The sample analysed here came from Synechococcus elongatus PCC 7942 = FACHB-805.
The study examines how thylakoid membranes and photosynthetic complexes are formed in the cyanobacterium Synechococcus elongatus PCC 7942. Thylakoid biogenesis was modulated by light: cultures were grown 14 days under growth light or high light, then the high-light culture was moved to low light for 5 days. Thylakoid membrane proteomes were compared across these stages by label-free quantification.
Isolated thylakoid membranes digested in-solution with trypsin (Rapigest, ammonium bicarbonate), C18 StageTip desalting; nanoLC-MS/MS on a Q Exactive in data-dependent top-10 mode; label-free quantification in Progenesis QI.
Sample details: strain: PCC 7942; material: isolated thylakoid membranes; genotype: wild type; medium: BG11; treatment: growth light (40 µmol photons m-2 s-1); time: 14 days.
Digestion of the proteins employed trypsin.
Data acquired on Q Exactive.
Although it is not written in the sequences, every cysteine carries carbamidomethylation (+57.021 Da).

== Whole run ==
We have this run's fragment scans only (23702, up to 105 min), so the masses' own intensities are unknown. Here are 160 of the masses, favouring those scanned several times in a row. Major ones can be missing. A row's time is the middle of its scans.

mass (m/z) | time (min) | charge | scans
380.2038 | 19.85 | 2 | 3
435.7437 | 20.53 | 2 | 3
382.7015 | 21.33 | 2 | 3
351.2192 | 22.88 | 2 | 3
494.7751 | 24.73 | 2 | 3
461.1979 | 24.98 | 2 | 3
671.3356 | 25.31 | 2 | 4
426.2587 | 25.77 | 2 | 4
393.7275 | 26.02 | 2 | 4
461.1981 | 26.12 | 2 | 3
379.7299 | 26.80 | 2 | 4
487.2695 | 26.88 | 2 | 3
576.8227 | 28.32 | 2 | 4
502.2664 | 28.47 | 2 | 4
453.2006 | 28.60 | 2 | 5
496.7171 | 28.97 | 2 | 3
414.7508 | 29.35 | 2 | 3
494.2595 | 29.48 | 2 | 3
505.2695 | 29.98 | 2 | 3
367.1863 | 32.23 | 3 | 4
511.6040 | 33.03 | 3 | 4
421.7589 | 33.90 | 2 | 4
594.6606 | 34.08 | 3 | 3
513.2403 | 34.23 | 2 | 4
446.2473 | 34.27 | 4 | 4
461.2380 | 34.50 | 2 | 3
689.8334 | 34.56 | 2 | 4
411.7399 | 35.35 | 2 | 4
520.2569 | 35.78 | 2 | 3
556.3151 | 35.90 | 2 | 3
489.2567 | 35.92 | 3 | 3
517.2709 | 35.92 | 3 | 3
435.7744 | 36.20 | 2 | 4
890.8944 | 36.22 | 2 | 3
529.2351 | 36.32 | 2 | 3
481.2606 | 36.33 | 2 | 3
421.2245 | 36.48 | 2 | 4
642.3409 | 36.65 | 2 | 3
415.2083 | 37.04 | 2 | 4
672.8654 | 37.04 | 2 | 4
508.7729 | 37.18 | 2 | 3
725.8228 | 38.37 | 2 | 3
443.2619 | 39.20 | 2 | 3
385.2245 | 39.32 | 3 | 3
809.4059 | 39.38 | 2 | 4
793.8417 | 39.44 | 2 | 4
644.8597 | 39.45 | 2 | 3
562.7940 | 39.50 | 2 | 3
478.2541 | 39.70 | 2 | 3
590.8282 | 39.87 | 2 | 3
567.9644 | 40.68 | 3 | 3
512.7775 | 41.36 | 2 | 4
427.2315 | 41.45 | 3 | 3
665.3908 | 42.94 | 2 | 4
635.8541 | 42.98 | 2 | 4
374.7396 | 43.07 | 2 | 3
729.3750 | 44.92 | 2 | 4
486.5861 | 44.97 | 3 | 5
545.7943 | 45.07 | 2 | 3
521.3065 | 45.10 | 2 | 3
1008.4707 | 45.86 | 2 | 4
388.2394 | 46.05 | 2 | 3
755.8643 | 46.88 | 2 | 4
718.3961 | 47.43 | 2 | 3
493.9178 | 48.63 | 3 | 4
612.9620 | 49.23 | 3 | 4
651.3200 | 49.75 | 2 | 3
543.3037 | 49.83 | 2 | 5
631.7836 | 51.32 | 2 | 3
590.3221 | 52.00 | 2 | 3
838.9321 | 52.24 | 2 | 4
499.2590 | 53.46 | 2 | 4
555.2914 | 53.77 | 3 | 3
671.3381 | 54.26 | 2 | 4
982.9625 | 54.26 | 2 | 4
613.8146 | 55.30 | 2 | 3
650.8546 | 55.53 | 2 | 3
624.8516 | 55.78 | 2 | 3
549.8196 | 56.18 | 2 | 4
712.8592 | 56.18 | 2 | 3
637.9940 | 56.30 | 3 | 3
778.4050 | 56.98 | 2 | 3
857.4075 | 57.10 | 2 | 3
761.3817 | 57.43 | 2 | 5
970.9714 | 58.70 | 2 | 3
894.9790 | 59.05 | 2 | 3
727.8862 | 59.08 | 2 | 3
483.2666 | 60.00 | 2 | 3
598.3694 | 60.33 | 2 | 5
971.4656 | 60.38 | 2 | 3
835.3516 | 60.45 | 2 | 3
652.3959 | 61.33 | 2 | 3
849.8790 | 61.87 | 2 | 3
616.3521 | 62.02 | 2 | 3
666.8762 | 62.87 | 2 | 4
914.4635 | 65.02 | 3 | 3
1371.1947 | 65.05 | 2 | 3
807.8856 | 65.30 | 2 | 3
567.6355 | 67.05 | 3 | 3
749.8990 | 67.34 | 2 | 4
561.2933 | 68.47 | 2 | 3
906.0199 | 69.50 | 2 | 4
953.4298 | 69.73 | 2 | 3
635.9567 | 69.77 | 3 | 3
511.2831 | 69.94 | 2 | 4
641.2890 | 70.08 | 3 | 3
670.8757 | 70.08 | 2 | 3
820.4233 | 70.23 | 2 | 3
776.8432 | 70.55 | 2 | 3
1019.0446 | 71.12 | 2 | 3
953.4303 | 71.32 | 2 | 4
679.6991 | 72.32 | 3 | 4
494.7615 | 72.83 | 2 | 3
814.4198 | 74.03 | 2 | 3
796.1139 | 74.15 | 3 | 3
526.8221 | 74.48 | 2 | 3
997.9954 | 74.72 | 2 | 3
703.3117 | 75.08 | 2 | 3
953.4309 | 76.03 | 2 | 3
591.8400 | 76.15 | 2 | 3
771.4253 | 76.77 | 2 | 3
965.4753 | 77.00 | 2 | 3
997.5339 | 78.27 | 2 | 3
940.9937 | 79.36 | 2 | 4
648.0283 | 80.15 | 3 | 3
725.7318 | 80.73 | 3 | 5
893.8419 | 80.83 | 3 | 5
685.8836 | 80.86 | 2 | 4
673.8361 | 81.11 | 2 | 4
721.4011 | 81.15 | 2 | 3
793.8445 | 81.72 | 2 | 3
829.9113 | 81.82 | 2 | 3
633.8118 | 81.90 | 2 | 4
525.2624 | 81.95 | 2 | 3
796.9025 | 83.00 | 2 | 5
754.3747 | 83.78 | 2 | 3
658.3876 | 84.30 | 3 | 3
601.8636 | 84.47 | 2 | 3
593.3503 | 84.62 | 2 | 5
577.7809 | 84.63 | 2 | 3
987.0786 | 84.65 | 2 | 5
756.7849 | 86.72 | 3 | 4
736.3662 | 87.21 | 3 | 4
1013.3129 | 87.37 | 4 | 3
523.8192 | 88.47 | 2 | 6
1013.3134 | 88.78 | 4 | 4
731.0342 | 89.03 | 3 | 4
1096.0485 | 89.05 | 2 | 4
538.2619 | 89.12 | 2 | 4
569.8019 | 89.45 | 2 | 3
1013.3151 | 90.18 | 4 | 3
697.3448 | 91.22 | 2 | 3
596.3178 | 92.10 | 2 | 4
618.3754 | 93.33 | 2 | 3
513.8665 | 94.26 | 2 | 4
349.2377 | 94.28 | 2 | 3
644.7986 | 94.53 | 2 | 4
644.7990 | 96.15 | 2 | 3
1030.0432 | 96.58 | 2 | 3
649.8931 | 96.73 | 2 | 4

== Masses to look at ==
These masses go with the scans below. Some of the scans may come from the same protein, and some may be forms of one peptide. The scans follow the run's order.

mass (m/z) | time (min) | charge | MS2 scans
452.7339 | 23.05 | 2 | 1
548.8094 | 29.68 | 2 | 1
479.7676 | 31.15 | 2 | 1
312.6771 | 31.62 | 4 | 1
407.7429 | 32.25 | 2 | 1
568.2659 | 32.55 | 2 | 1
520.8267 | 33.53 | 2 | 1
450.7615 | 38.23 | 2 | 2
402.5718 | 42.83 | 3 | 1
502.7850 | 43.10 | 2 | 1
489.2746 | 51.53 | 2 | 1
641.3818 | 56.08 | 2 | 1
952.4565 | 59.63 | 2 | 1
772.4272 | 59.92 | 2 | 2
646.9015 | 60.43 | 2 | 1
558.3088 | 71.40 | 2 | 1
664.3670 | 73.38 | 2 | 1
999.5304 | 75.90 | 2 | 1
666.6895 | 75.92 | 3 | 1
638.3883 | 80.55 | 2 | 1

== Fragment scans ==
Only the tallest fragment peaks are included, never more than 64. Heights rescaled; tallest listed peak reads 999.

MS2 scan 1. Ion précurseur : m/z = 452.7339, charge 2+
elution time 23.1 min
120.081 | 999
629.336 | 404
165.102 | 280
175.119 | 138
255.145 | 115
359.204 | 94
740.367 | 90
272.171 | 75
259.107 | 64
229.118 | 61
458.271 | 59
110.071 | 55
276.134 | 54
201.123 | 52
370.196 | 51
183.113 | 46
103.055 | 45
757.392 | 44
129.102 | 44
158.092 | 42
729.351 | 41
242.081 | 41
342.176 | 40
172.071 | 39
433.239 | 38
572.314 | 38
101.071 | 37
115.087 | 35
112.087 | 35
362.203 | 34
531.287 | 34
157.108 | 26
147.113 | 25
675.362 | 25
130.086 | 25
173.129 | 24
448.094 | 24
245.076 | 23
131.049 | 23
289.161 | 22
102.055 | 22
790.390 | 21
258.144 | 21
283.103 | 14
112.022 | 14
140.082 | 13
Peptide: FQGNVSPR
Confidence: high, 99%
From: Lipoprotein (Synpcc7942_0994, Q31PJ5)
Ion assignments: immonium Q 101.071; immonium R-NH3 112.087; immonium F 120.081; y1-H2O 157.108; y1-NH3 158.092; int GN 172.071; y1 175.119; y2-NH3 255.145; b2-NH3 259.107; y2 272.171; b2 276.134; y3-NH3 342.176; y3 359.204; y7-H2O++ 370.196; y4 458.271; y5 572.314; y6 629.336; y7-NH3 740.367; y7 757.392

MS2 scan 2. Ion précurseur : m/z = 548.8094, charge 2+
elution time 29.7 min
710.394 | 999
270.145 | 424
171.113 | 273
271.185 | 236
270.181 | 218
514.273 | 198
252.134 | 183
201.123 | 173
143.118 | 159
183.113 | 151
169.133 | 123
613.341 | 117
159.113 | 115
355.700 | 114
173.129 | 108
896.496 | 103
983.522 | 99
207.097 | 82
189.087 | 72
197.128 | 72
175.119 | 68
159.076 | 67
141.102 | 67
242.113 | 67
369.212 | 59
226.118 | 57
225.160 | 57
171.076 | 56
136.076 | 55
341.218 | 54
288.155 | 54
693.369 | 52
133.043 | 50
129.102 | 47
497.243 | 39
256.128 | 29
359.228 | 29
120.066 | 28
Peptide: ISSVPVGGPQR
Confidence: high, 99%
From: Methylase involved in ubiquinone/menaquinone biosynthesis-like (Synpcc7942_0135, Q31S02)
Ion assignments: int VP-CO 169.133; a2 173.129; y1 175.119; b2-H2O 183.113; int VP 197.128; b2 201.123; int PQ 226.118; b3-H2O 270.145; b3 288.155; y7++ 355.700; b4-H2O 369.212; y5-NH3 497.243; y5 514.273; y6 613.341; y7-NH3 693.369; y7 710.394; y9 896.496; y10 983.522

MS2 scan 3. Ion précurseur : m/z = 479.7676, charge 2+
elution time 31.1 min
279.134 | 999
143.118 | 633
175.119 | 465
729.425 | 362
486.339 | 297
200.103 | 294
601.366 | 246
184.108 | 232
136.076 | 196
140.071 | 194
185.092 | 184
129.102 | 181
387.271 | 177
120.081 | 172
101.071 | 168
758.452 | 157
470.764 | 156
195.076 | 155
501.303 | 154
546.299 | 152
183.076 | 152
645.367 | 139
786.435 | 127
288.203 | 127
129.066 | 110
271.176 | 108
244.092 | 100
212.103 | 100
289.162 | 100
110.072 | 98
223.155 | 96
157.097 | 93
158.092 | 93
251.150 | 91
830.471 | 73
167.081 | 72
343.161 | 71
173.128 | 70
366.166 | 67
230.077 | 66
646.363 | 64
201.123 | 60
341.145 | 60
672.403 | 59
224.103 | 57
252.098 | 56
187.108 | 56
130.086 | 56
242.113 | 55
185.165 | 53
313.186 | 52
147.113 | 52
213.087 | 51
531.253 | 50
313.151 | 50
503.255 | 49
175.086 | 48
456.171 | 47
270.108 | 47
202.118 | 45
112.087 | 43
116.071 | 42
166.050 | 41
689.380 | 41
Peptide: QTGADVVLR
Confidence: high, 99%
From: PhoH-like protein (Synpcc7942_1775, Q31MB4)
Ion assignments: a1 101.071; immonium R-NH3 112.087; y1-NH3 158.092; y1 175.119; a2 202.118; b2-H2O 212.103; b2-NH3 213.087; int GAD 244.092; b3-NH3 270.108; y2-NH3 271.176; y2 288.203; b4-NH3 341.145; int GADV 343.161; y3 387.271; b5-NH3 456.171; precursor-H2O++ 470.764; y4 486.339; y5 601.366; y6 672.403; y7 729.425; y8 830.471

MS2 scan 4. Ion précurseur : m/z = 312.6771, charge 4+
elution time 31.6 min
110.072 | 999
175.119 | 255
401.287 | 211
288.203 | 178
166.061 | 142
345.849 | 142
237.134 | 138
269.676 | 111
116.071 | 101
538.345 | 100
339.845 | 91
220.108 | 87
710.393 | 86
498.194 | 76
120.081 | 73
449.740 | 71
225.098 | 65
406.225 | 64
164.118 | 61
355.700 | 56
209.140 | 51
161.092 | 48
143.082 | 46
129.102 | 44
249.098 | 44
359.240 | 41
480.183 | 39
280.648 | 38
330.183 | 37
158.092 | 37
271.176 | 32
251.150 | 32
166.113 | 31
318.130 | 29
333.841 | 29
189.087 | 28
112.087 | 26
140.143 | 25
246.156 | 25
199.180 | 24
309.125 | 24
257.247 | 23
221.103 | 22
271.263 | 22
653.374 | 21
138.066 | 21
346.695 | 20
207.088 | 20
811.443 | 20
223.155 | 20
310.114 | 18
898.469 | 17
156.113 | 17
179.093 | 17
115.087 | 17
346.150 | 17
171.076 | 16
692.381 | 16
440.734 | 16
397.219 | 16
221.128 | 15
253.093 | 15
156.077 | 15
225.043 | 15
Peptide: LVHSTGDHLLR
Confidence: high, 99%
From: DUF1997 domain-containing protein (Synpcc7942_0072, Q31S65)
Ion assignments: immonium H 110.072; immonium R-NH3 112.087; y1-NH3 158.092; int ST-CO 161.092; int ST-H2O 171.076; y1 175.119; int ST 189.087; int HS-H2O 207.088; int VH-CO 209.140; int HL-CO 223.155; int HS 225.098; int VH 237.134; int HL 251.150; int DH 253.093; y4++ 269.676; y2-NH3 271.176; y2 288.203; int GDH 310.114; y9+++ 345.849; y6-H2O++ 346.695; y6++ 355.700; y7-H2O++ 397.219; y3 401.287; y7++ 406.225; y8-H2O++ 440.734; y8++ 449.740; y4 538.345; y5 653.374; y6-H2O 692.381; y6 710.393; y7 811.443; y8 898.469

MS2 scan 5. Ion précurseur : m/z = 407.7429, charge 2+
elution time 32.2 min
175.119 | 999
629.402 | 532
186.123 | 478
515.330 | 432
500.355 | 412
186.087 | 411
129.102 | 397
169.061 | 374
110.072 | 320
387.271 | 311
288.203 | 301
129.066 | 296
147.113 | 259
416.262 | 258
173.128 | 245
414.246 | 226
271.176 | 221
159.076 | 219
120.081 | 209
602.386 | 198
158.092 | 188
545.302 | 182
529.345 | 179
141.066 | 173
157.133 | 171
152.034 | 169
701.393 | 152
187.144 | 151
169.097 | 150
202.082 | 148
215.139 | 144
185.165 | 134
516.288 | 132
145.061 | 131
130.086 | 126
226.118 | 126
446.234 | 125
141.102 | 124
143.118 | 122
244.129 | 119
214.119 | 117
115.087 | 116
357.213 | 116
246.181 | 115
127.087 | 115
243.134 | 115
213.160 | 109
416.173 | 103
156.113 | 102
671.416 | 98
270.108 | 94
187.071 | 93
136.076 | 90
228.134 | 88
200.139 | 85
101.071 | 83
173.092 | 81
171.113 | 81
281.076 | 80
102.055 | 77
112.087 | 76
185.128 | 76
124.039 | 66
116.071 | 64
Peptide: GQELVLR
Confidence: fairly high, 90%
From: PhoH-like protein (Synpcc7942_1775, Q31MB4)
Ion assignments: immonium Q 101.071; immonium E 102.055; immonium R-NH3 112.087; a2 158.092; b2-NH3 169.061; y1 175.119; b2 186.087; y2-NH3 271.176; y2 288.203; y3 387.271; y4 500.355; y5 629.402

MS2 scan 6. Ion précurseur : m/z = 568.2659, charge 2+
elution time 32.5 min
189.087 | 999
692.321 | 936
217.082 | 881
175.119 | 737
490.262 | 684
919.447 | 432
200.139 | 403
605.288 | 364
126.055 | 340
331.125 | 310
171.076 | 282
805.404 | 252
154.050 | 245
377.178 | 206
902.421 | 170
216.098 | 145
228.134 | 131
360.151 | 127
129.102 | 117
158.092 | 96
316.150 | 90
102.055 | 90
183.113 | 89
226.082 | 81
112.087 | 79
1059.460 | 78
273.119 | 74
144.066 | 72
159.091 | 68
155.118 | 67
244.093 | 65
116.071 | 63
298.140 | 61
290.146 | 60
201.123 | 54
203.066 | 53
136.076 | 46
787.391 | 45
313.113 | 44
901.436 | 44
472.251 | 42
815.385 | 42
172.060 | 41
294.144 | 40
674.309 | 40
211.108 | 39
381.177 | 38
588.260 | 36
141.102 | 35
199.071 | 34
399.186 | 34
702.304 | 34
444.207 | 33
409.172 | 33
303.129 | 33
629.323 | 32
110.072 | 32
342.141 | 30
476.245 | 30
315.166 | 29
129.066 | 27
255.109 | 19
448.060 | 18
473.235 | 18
Peptide: SENLSDLSDR
Confidence: high, 99%
From: Uncharacterized protein (Synpcc7942_2380, Q31KK9)
Ion assignments: immonium E 102.055; immonium R-NH3 112.087; y1-NH3 158.092; y1 175.119; int LS-H2O 183.113; a2 189.087; b2-H2O 199.071; int NL-CO 200.139; int LS 201.123; int SD 203.066; int EN-CO 216.098; b2 217.082; int EN-H2O 226.082; int NL 228.134; int EN 244.093; y2-NH3 273.119; y2 290.146; y5-H2O++ 294.144; int LSD-H2O 298.140; a3 303.129; b3-H2O 313.113; int NLS 315.166; int LSD 316.150; b3 331.125; y3-NH3 360.151; y3 377.178; b4 444.207; y4-H2O 472.251; y4-NH3 473.235; y4 490.262; y5-NH3 588.260; y5 605.288; y6-H2O 674.309; y6 692.321; y7-H2O 787.391; y7 805.404; y8-H2O 901.436; y8-NH3 902.421; y8 919.447

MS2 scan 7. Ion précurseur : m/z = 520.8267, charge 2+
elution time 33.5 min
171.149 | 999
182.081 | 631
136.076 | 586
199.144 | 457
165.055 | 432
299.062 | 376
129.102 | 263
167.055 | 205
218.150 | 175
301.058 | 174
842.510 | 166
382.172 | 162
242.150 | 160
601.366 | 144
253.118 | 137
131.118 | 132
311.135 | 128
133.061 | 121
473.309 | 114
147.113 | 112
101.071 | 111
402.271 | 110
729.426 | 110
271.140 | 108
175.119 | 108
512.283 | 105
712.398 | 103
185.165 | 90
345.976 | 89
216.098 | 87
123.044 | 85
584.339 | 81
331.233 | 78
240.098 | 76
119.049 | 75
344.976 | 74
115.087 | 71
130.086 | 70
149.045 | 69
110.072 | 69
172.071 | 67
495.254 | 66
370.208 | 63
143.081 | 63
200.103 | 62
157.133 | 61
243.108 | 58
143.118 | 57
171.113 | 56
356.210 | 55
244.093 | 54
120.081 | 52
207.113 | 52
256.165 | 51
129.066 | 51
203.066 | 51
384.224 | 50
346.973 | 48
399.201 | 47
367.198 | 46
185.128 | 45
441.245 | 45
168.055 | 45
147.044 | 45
Peptide: VVLQQAAIAK
Confidence: high, 99%
From: Lipoprotein (Synpcc7942_0994, Q31PJ5)
Ion assignments: immonium Q 101.071; y1-H2O 129.102; y1-NH3 130.086; y1 147.113; a2 171.149; b2 199.144; y2 218.150; int AAI 256.165; int QAA 271.140; y3 331.233; int LQQ 370.208; int QAAI 384.224; int QQAA 399.201; y4 402.271; int LQQA 441.245; y5 473.309; y6-NH3 584.339; y6 601.366; y7-NH3 712.398; y7 729.426; y8 842.510

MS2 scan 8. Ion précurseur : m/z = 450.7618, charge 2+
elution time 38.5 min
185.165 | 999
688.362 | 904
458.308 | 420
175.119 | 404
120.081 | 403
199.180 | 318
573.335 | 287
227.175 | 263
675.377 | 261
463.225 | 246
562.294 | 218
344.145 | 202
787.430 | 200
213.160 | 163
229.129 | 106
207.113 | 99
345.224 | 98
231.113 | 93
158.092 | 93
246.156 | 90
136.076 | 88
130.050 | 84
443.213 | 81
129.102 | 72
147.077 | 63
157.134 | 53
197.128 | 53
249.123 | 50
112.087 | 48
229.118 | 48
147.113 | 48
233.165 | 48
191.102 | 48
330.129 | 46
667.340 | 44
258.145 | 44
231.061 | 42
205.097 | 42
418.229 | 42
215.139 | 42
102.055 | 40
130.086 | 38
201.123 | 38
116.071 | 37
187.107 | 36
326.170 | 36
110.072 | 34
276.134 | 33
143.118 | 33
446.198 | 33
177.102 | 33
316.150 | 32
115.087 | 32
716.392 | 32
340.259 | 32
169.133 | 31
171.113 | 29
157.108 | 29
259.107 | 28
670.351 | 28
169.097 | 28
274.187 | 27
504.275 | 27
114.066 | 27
Peptide: LVDDLVAR
Confidence: high, 99%
From: Uncharacterized protein (Synpcc7942_2380, Q31KK9)
Ion assignments: immonium R-NH3 112.087; int VA-CO 143.118; y1-H2O 157.108; y1-NH3 158.092; int VA 171.113; y1 175.119; a2 185.165; int DL-CO 201.123; b2 213.160; int DL 229.118; y2-NH3 229.129; int DD 231.061; y2 246.156; int VDD 330.129; int DDL 344.145; y3 345.224; b4 443.213; y4 458.308; y5 573.335; y6-H2O 670.351; y6 688.362; y7 787.430

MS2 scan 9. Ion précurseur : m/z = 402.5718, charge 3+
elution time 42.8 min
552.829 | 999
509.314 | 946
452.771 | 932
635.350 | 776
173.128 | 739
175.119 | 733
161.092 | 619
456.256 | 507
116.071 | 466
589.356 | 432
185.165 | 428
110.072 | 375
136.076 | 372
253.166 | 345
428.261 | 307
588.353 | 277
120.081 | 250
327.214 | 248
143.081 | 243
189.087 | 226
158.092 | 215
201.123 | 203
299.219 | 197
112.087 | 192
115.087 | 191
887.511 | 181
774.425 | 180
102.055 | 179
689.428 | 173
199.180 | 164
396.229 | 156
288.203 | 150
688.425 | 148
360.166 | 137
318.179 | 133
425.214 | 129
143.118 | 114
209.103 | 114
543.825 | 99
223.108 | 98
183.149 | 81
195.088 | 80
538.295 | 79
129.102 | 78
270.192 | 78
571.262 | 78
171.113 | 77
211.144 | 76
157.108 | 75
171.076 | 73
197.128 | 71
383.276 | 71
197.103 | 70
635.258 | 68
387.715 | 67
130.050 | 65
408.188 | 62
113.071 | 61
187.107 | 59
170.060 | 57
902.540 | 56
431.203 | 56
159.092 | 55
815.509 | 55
Peptide: TSILRPLSYR
Confidence: high, 99%
From: Methylase involved in ubiquinone/menaquinone biosynthesis-like (Synpcc7942_0135, Q31S02)
Ion assignments: immonium R-NH3 112.087; immonium Y 136.076; y1-H2O 157.108; y1-NH3 158.092; a2 161.092; b2-H2O 171.076; int SI-CO 173.128; y1 175.119; int PL-CO 183.149; b2 189.087; int SI 201.123; int PL 211.144; int LR 270.192; y5++ 318.179; int ILR 383.276; y6-NH3++ 387.715; y6++ 396.229; y3-NH3 408.188; y3 425.214; y7++ 452.771; y8++ 509.314; y4 538.295; y9-H2O++ 543.825; y9++ 552.829; y5 635.350; y6-NH3 774.425; y7-NH3 887.511

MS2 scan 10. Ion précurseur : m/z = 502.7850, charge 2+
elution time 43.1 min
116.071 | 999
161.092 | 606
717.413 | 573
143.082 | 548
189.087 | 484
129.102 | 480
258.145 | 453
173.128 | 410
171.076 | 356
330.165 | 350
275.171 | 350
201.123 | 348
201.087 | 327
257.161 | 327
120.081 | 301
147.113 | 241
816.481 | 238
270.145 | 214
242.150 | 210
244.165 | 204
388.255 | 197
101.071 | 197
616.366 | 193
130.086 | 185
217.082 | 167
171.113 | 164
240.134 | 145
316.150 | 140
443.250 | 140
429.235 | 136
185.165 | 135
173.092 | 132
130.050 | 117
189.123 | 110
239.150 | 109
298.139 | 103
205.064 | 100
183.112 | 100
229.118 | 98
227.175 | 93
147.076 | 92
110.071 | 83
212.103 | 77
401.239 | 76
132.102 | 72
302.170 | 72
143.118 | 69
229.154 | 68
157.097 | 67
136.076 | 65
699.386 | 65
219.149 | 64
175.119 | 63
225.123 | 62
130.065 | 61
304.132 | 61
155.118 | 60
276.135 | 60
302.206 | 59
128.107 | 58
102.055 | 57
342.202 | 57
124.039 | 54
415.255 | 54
Peptide: STVTDLLQK
Confidence: high, 99%
From: Uncharacterized protein (Synpcc7942_2380, Q31KK9)
Ion assignments: immonium Q 101.071; y1-H2O 129.102; y1-NH3 130.086; y1 147.113; a2 161.092; b2-H2O 171.076; b2 189.087; y2-H2O 257.161; y2-NH3 258.145; b3-H2O 270.145; y2 275.171; int VTD-H2O 298.139; int TVT 302.170; int VTD 316.150; int TDL 330.165; int DLL 342.202; y3 388.255; int VTDL 429.235; int TDLL 443.250; y5 616.366; y6 717.413; y7 816.481

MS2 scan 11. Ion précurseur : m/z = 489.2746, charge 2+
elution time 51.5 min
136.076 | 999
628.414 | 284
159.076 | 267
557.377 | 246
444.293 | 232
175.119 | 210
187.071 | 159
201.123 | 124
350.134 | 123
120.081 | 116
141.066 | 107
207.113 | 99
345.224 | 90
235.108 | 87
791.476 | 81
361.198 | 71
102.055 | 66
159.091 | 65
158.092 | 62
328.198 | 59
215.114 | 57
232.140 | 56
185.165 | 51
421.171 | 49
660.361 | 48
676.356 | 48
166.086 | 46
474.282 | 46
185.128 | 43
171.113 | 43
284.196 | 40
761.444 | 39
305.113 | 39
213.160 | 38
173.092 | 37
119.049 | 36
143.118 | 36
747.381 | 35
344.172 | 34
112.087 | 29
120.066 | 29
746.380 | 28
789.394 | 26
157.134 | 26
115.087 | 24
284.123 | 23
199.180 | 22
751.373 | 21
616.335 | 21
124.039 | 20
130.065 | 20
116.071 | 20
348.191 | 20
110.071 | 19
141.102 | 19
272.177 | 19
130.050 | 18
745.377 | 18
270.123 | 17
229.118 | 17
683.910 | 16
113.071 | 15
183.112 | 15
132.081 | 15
Peptide: DAYAIVLGR
Confidence: high, 99%
From: DUF1997 domain-containing protein (Synpcc7942_0072, Q31S65)
Ion assignments: immonium R-NH3 112.087; immonium Y 136.076; int LG-CO 143.118; int AI-CO 157.134; y1-NH3 158.092; a2 159.076; int LG 171.113; y1 175.119; int AI 185.128; int IV-CO 185.165; b2 187.071; int AY-CO 207.113; int IV 213.160; y2-NH3 215.114; y2 232.140; int AY 235.108; int AIV 284.196; y3-NH3 328.198; y3 345.224; int YAI 348.191; b3 350.134; b4 421.171; y4 444.293; y5 557.377; y6 628.414; y7 791.476

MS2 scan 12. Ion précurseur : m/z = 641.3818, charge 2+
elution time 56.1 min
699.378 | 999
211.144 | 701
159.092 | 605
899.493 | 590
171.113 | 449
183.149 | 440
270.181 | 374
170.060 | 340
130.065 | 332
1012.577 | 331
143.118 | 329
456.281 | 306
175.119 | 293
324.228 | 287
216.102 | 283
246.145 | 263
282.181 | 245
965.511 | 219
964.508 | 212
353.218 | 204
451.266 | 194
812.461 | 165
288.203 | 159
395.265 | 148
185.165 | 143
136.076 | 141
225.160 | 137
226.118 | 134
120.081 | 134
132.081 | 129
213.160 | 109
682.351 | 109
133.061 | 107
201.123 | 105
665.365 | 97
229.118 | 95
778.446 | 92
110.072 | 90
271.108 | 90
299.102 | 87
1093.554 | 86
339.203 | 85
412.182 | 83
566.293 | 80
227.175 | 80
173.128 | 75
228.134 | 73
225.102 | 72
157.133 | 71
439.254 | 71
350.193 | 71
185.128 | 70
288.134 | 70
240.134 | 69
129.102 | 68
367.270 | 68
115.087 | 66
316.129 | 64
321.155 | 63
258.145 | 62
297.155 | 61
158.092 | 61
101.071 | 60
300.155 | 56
Peptide: GLVLSLPQGELR
Confidence: high, 99%
From: Lipoprotein (Synpcc7942_0994, Q31PJ5)
Ion assignments: immonium Q 101.071; a2 143.118; y1-NH3 158.092; b2 171.113; y1 175.119; b3 270.181; y2 288.203; int GEL 300.155; int LPQ 339.203; y6++ 350.193; int PQGE 412.182; y6-NH3 682.351; y6 699.378; y7 812.461; y8 899.493; y9 1012.577

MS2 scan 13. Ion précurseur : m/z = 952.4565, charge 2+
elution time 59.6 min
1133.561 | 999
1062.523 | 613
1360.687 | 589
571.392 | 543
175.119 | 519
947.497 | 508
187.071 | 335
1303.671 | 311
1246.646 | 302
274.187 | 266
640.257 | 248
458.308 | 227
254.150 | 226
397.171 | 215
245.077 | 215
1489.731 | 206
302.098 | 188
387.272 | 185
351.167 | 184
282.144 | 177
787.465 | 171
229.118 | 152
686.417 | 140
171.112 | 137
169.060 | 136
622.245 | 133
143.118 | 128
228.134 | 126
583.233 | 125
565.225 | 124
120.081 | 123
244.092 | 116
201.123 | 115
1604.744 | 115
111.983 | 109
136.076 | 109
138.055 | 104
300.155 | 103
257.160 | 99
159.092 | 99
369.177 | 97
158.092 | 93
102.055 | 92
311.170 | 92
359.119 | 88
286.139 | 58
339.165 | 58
Peptide: EGLDEGGLADCTDLAIVR
Confidence: high, 99%
From: Anthranilate phosphoribosyltransferase (trpD, Q31LB6)
Ion assignments: a1 102.055; int GL-CO 143.118; y1-NH3 158.092; b2-H2O 169.060; int GL 171.112; y1 175.119; b2 187.071; int LD-CO 201.123; int GGL 228.134; int LD 229.118; int EGG 244.092; int DE 245.077; y2-NH3 257.160; y2 274.187; b3-H2O 282.144; int GLD 286.139; b3 300.155; int DEG 302.098; int DEGG 359.119; y3 387.272; b4-H2O 397.171; y4 458.308; y5 571.392; b6-H2O 583.233; b7-H2O 640.257; y6 686.417; y7 787.465; y8 947.497; y9 1062.523; y10 1133.561; y11 1246.646; y12 1303.671; y13 1360.687; y14 1489.731; y15 1604.744

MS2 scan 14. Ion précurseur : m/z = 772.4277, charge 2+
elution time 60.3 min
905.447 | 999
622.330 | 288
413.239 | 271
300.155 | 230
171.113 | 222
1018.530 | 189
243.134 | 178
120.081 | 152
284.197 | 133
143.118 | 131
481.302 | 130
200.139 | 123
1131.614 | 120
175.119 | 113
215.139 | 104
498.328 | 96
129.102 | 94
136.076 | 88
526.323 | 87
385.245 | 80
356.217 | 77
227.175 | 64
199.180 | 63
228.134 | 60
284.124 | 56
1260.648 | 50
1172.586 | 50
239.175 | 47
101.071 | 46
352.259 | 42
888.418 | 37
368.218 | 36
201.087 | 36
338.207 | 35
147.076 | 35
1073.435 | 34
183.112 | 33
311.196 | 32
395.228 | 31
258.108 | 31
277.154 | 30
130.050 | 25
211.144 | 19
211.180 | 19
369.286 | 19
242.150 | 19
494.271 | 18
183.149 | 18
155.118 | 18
Peptide: IGLELLPADQGVYR
Confidence: high, 99%
From: DUF1997 domain-containing protein (Synpcc7942_0072, Q31S65)
Ion assignments: immonium Q 101.071; immonium Y 136.076; a2 143.118; b2 171.113; y1 175.119; int LP-CO 183.149; int LL-CO 199.180; int LP 211.144; int LE-CO 215.139; int LL 227.175; int LE 243.134; int PAD 284.124; b3 284.197; int GLE 300.155; int LEL-H2O 338.207; int LEL 356.217; a4 385.245; b4-H2O 395.228; b4 413.239; y4 494.271; a5 498.328; b5 526.323; y5 622.330; y8-NH3 888.418; y8 905.447; y9 1018.530; y10 1131.614; y11 1260.648

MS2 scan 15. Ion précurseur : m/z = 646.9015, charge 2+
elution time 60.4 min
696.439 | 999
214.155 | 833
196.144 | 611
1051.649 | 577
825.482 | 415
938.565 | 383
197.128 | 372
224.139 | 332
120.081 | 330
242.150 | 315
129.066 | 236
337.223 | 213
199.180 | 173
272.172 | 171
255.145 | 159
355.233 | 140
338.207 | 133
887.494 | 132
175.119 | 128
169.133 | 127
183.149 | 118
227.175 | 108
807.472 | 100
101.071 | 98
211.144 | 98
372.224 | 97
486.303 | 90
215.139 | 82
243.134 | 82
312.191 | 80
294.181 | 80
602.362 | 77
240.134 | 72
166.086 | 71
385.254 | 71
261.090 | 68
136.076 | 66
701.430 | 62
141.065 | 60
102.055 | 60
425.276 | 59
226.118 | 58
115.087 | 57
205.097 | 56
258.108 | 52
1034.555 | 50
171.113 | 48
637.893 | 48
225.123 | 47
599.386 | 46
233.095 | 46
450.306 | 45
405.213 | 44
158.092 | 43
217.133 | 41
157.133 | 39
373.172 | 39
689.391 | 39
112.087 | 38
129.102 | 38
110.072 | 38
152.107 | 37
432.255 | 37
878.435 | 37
Peptide: QILIEPLTLPR
Confidence: high, 99%
From: Methylase involved in ubiquinone/menaquinone biosynthesis-like (Synpcc7942_0135, Q31S02)
Ion assignments: a1 101.071; immonium E 102.055; immonium R-NH3 112.087; y1-NH3 158.092; y1 175.119; int PL-CO 183.149; int LT-H2O 197.128; int IL-CO 199.180; int PL 211.144; a2 214.155; int LT 215.139; b2-H2O 224.139; b2-NH3 225.123; int IL 227.175; b2 242.150; int IE 243.134; y2-NH3 255.145; y2 272.172; int PLT-H2O 294.181; int PLT 312.191; b3-H2O 337.223; b3-NH3 338.207; b3 355.233; y3 385.254; int PLTL 425.276; b4-H2O 450.306; y4 486.303; y5 599.386; precursor-H2O++ 637.893; y6 696.439; y7-H2O 807.472; y7 825.482; y8 938.565; y9 1051.649

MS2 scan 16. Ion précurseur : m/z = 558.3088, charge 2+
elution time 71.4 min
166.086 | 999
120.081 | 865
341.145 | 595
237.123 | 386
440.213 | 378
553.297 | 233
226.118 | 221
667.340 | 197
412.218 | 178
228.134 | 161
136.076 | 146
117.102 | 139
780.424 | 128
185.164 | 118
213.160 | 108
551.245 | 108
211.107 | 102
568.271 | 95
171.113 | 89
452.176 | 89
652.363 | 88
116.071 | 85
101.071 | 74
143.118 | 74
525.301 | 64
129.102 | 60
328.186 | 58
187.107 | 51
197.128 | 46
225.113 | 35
Peptide: VQPQDVLVAF
Confidence: high, 99%
From: Lipoprotein (Synpcc7942_0994, Q31PJ5)
Ion assignments: immonium Q 101.071; immonium F 120.081; int VA-CO 143.118; y1 166.086; int VA 171.113; int VL-CO 185.164; b2-NH3 211.107; int VL 213.160; int QP 226.118; b2 228.134; y2 237.123; int DVL 328.186; int PQD 341.145; int PQDV 440.213; b5-NH3 551.245; int PQDVL 553.297; b5 568.271; int PQDVLV 652.363; b6 667.340; b7 780.424

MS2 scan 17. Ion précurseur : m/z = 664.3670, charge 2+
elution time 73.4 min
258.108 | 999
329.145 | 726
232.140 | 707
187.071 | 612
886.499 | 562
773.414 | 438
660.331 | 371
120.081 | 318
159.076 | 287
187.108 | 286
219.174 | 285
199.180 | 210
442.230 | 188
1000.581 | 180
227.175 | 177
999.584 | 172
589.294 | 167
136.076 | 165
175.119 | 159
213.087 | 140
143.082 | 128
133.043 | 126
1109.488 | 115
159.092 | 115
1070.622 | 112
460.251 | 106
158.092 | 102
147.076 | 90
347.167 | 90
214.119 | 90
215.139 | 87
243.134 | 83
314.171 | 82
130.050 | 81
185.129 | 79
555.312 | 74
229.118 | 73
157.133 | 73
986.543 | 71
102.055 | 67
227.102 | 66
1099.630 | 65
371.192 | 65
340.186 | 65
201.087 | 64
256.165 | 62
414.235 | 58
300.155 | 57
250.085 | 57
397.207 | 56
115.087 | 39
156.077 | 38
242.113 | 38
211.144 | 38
Peptide: DAAAILLAELDGR
Confidence: high, 99%
From: Glycolate oxidase subunit GlcD (Synpcc7942_0276, Q31RL1)
Ion assignments: immonium E 102.055; int AA-CO 115.087; int AA 143.082; int AI-CO 157.133; y1-NH3 158.092; a2 159.076; y1 175.119; int AI 185.129; b2 187.071; int IL-CO 199.180; int AE 201.087; int AAA 214.119; int EL-CO 215.139; int IL 227.175; int LD 229.118; y2 232.140; int EL 243.134; int AAI 256.165; b3 258.108; int LAE 314.171; b4 329.145; y3 347.167; a5 414.235; b5 442.230; y4 460.251; b6 555.312; y5 589.294; y6 660.331; y7 773.414; y8 886.499; y9 999.584; y9 isotope 1000.581; y10 1070.622

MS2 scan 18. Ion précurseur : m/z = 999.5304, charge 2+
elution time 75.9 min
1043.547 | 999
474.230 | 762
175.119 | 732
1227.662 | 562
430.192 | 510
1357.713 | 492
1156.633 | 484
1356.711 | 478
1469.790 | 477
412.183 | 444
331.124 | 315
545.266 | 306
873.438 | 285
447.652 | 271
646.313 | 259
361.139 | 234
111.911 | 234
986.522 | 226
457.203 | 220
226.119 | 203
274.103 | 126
Peptide: VGSADVLEALGLNLTAPSDR
Confidence: high, 99%
From: Anthranilate phosphoribosyltransferase (trpD, Q31LB6)
Ion assignments: y1 175.119; b3-H2O 226.119; int SAD 274.103; int GSAD 331.124; b5-H2O 412.183; b5 430.192; y4-NH3 457.203; y4 474.230; y5 545.266; y6 646.313; y8 873.438; y9 986.522; y10 1043.547; y11 1156.633; y12 1227.662; y13 1356.711; y13 isotope 1357.713; y14 1469.790

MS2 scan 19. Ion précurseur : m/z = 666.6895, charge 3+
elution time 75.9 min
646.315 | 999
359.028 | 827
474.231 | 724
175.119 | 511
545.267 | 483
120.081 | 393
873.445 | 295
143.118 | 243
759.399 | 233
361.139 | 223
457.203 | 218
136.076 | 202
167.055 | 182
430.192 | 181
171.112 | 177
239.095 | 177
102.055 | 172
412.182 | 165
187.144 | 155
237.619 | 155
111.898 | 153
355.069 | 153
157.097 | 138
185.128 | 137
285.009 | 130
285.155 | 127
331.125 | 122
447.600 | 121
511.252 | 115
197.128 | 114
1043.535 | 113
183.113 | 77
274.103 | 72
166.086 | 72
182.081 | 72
The same neutral mass as scan 18, in a different charge state and at about the same time. Shared peaks include that scan's b5, y1, y4, y5, y6 and y8.
Peptide: VGSADVLEALGLNLTAPSDR
Confidence: fairly high, 90%
From: Anthranilate phosphoribosyltransferase (trpD, Q31LB6)
Ion assignments: immonium E 102.055; int LG-CO 143.118; b2 157.097; int LG 171.112; y1 175.119; int AL 185.128; y4++ 237.619; int SAD 274.103; int GLN 285.155; int GSAD 331.125; b5-H2O 412.182; b5 430.192; y4-NH3 457.203; y4 474.231; b6-H2O 511.252; y5 545.267; y6 646.315; y7 759.399; y8 873.445

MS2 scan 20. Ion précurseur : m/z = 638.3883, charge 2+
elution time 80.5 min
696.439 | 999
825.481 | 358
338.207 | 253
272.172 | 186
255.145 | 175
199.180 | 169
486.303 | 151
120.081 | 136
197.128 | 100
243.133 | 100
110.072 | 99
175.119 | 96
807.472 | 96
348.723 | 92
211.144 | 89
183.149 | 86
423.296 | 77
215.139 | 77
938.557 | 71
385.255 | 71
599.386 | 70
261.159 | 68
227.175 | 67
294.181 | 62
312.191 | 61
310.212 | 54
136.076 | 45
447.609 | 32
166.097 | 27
Against scan 15, the neutral mass is about 17.03 Da lighter. Recurring here: scan 15's y1, y2, y3, y4, y5, y6, y7 and y8. Moved by the same mass: that scan's b3 to 338.207.
Peptide: (pyro)-QILIEPLTLPR
Confidence: high, 99%
From: Methylase involved in ubiquinone/menaquinone biosynthesis-like (Synpcc7942_0135, Q31S02)
Ion assignments: y1 175.119; int PL-CO 183.149; a2 197.128; int IL-CO 199.180; int PL 211.144; int LT 215.139; int IL 227.175; int IE 243.133; y2-NH3 255.145; y2 272.172; int PLT-H2O 294.181; a3 310.212; int PLT 312.191; b3 338.207; y6++ 348.723; y3 385.255; y4 486.303; y5 599.386; y6 696.439; y7-H2O 807.472; y7 825.481; y8 938.557

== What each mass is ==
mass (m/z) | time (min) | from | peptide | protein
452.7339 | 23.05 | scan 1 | FQGNVSPR | Lipoprotein (Q31PJ5)
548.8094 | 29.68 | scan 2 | ISSVPVGGPQR | Methylase involved in ubiquinone/menaquinone biosynthesis-like (Q31S02)
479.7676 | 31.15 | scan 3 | QTGADVVLR | PhoH-like protein (Q31MB4)
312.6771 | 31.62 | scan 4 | LVHSTGDHLLR | DUF1997 domain-containing protein (Q31S65)
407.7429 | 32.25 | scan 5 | GQELVLR | PhoH-like protein (Q31MB4)
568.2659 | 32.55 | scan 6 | SENLSDLSDR | Uncharacterized protein (Q31KK9)
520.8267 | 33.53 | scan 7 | VVLQQAAIAK | Lipoprotein (Q31PJ5)
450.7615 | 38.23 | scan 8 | LVDDLVAR | Uncharacterized protein (Q31KK9)
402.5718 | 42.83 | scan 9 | TSILRPLSYR | Methylase involved in ubiquinone/menaquinone biosynthesis-like (Q31S02)
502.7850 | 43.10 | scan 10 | STVTDLLQK | Uncharacterized protein (Q31KK9)
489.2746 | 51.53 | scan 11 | DAYAIVLGR | DUF1997 domain-containing protein (Q31S65)
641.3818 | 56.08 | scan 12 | GLVLSLPQGELR | Lipoprotein (Q31PJ5)
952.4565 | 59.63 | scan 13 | EGLDEGGLADCTDLAIVR | trpD
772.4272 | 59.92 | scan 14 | IGLELLPADQGVYR | DUF1997 domain-containing protein (Q31S65)
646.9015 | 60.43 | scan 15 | QILIEPLTLPR | Methylase involved in ubiquinone/menaquinone biosynthesis-like (Q31S02)
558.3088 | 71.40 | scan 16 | VQPQDVLVAF | Lipoprotein (Q31PJ5)
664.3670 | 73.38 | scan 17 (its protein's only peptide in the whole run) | DAAAILLAELDGR | Glycolate oxidase subunit GlcD (Q31RL1) (rests on one peptide)
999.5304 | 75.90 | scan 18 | VGSADVLEALGLNLTAPSDR | trpD
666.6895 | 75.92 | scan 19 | VGSADVLEALGLNLTAPSDR | trpD
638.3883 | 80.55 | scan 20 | (pyro)-QILIEPLTLPR | Methylase involved in ubiquinone/menaquinone biosynthesis-like (Q31S02)

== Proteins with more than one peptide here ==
- Scans 1, 7, 12 and 16: 4 peptides of Lipoprotein (Synpcc7942_0994, Q31PJ5). These scans cover residues 54-61, 93-102 and 120-141 of its 189 residues.
- Scans 2, 9, 15 and 20: 3 peptides of Methylase involved in ubiquinone/menaquinone biosynthesis-like (Synpcc7942_0135, Q31S02). These scans cover residues 2-11, 22-32 and 35-45 of its 211 residues.
- Scans 3 and 5: 2 peptides of PhoH-like protein (Synpcc7942_1775, Q31MB4). These scans cover residues 31-46 of its 321 residues.
- Scans 4, 11 and 14: 3 peptides of DUF1997 domain-containing protein (Synpcc7942_0072, Q31S65). These scans cover residues 76-84, 96-109 and 173-183 of its 217 residues.
- Scans 6, 8 and 10: 3 peptides of Uncharacterized protein (Synpcc7942_2380, Q31KK9). These scans cover residues 2-10, 28-37 and 41-48 of its 142 residues.
- Scans 13, 18 and 19: 2 peptides of Anthranilate phosphoribosyltransferase (trpD, Q31LB6). These scans cover residues 129-148 and 233-250 of its 348 residues.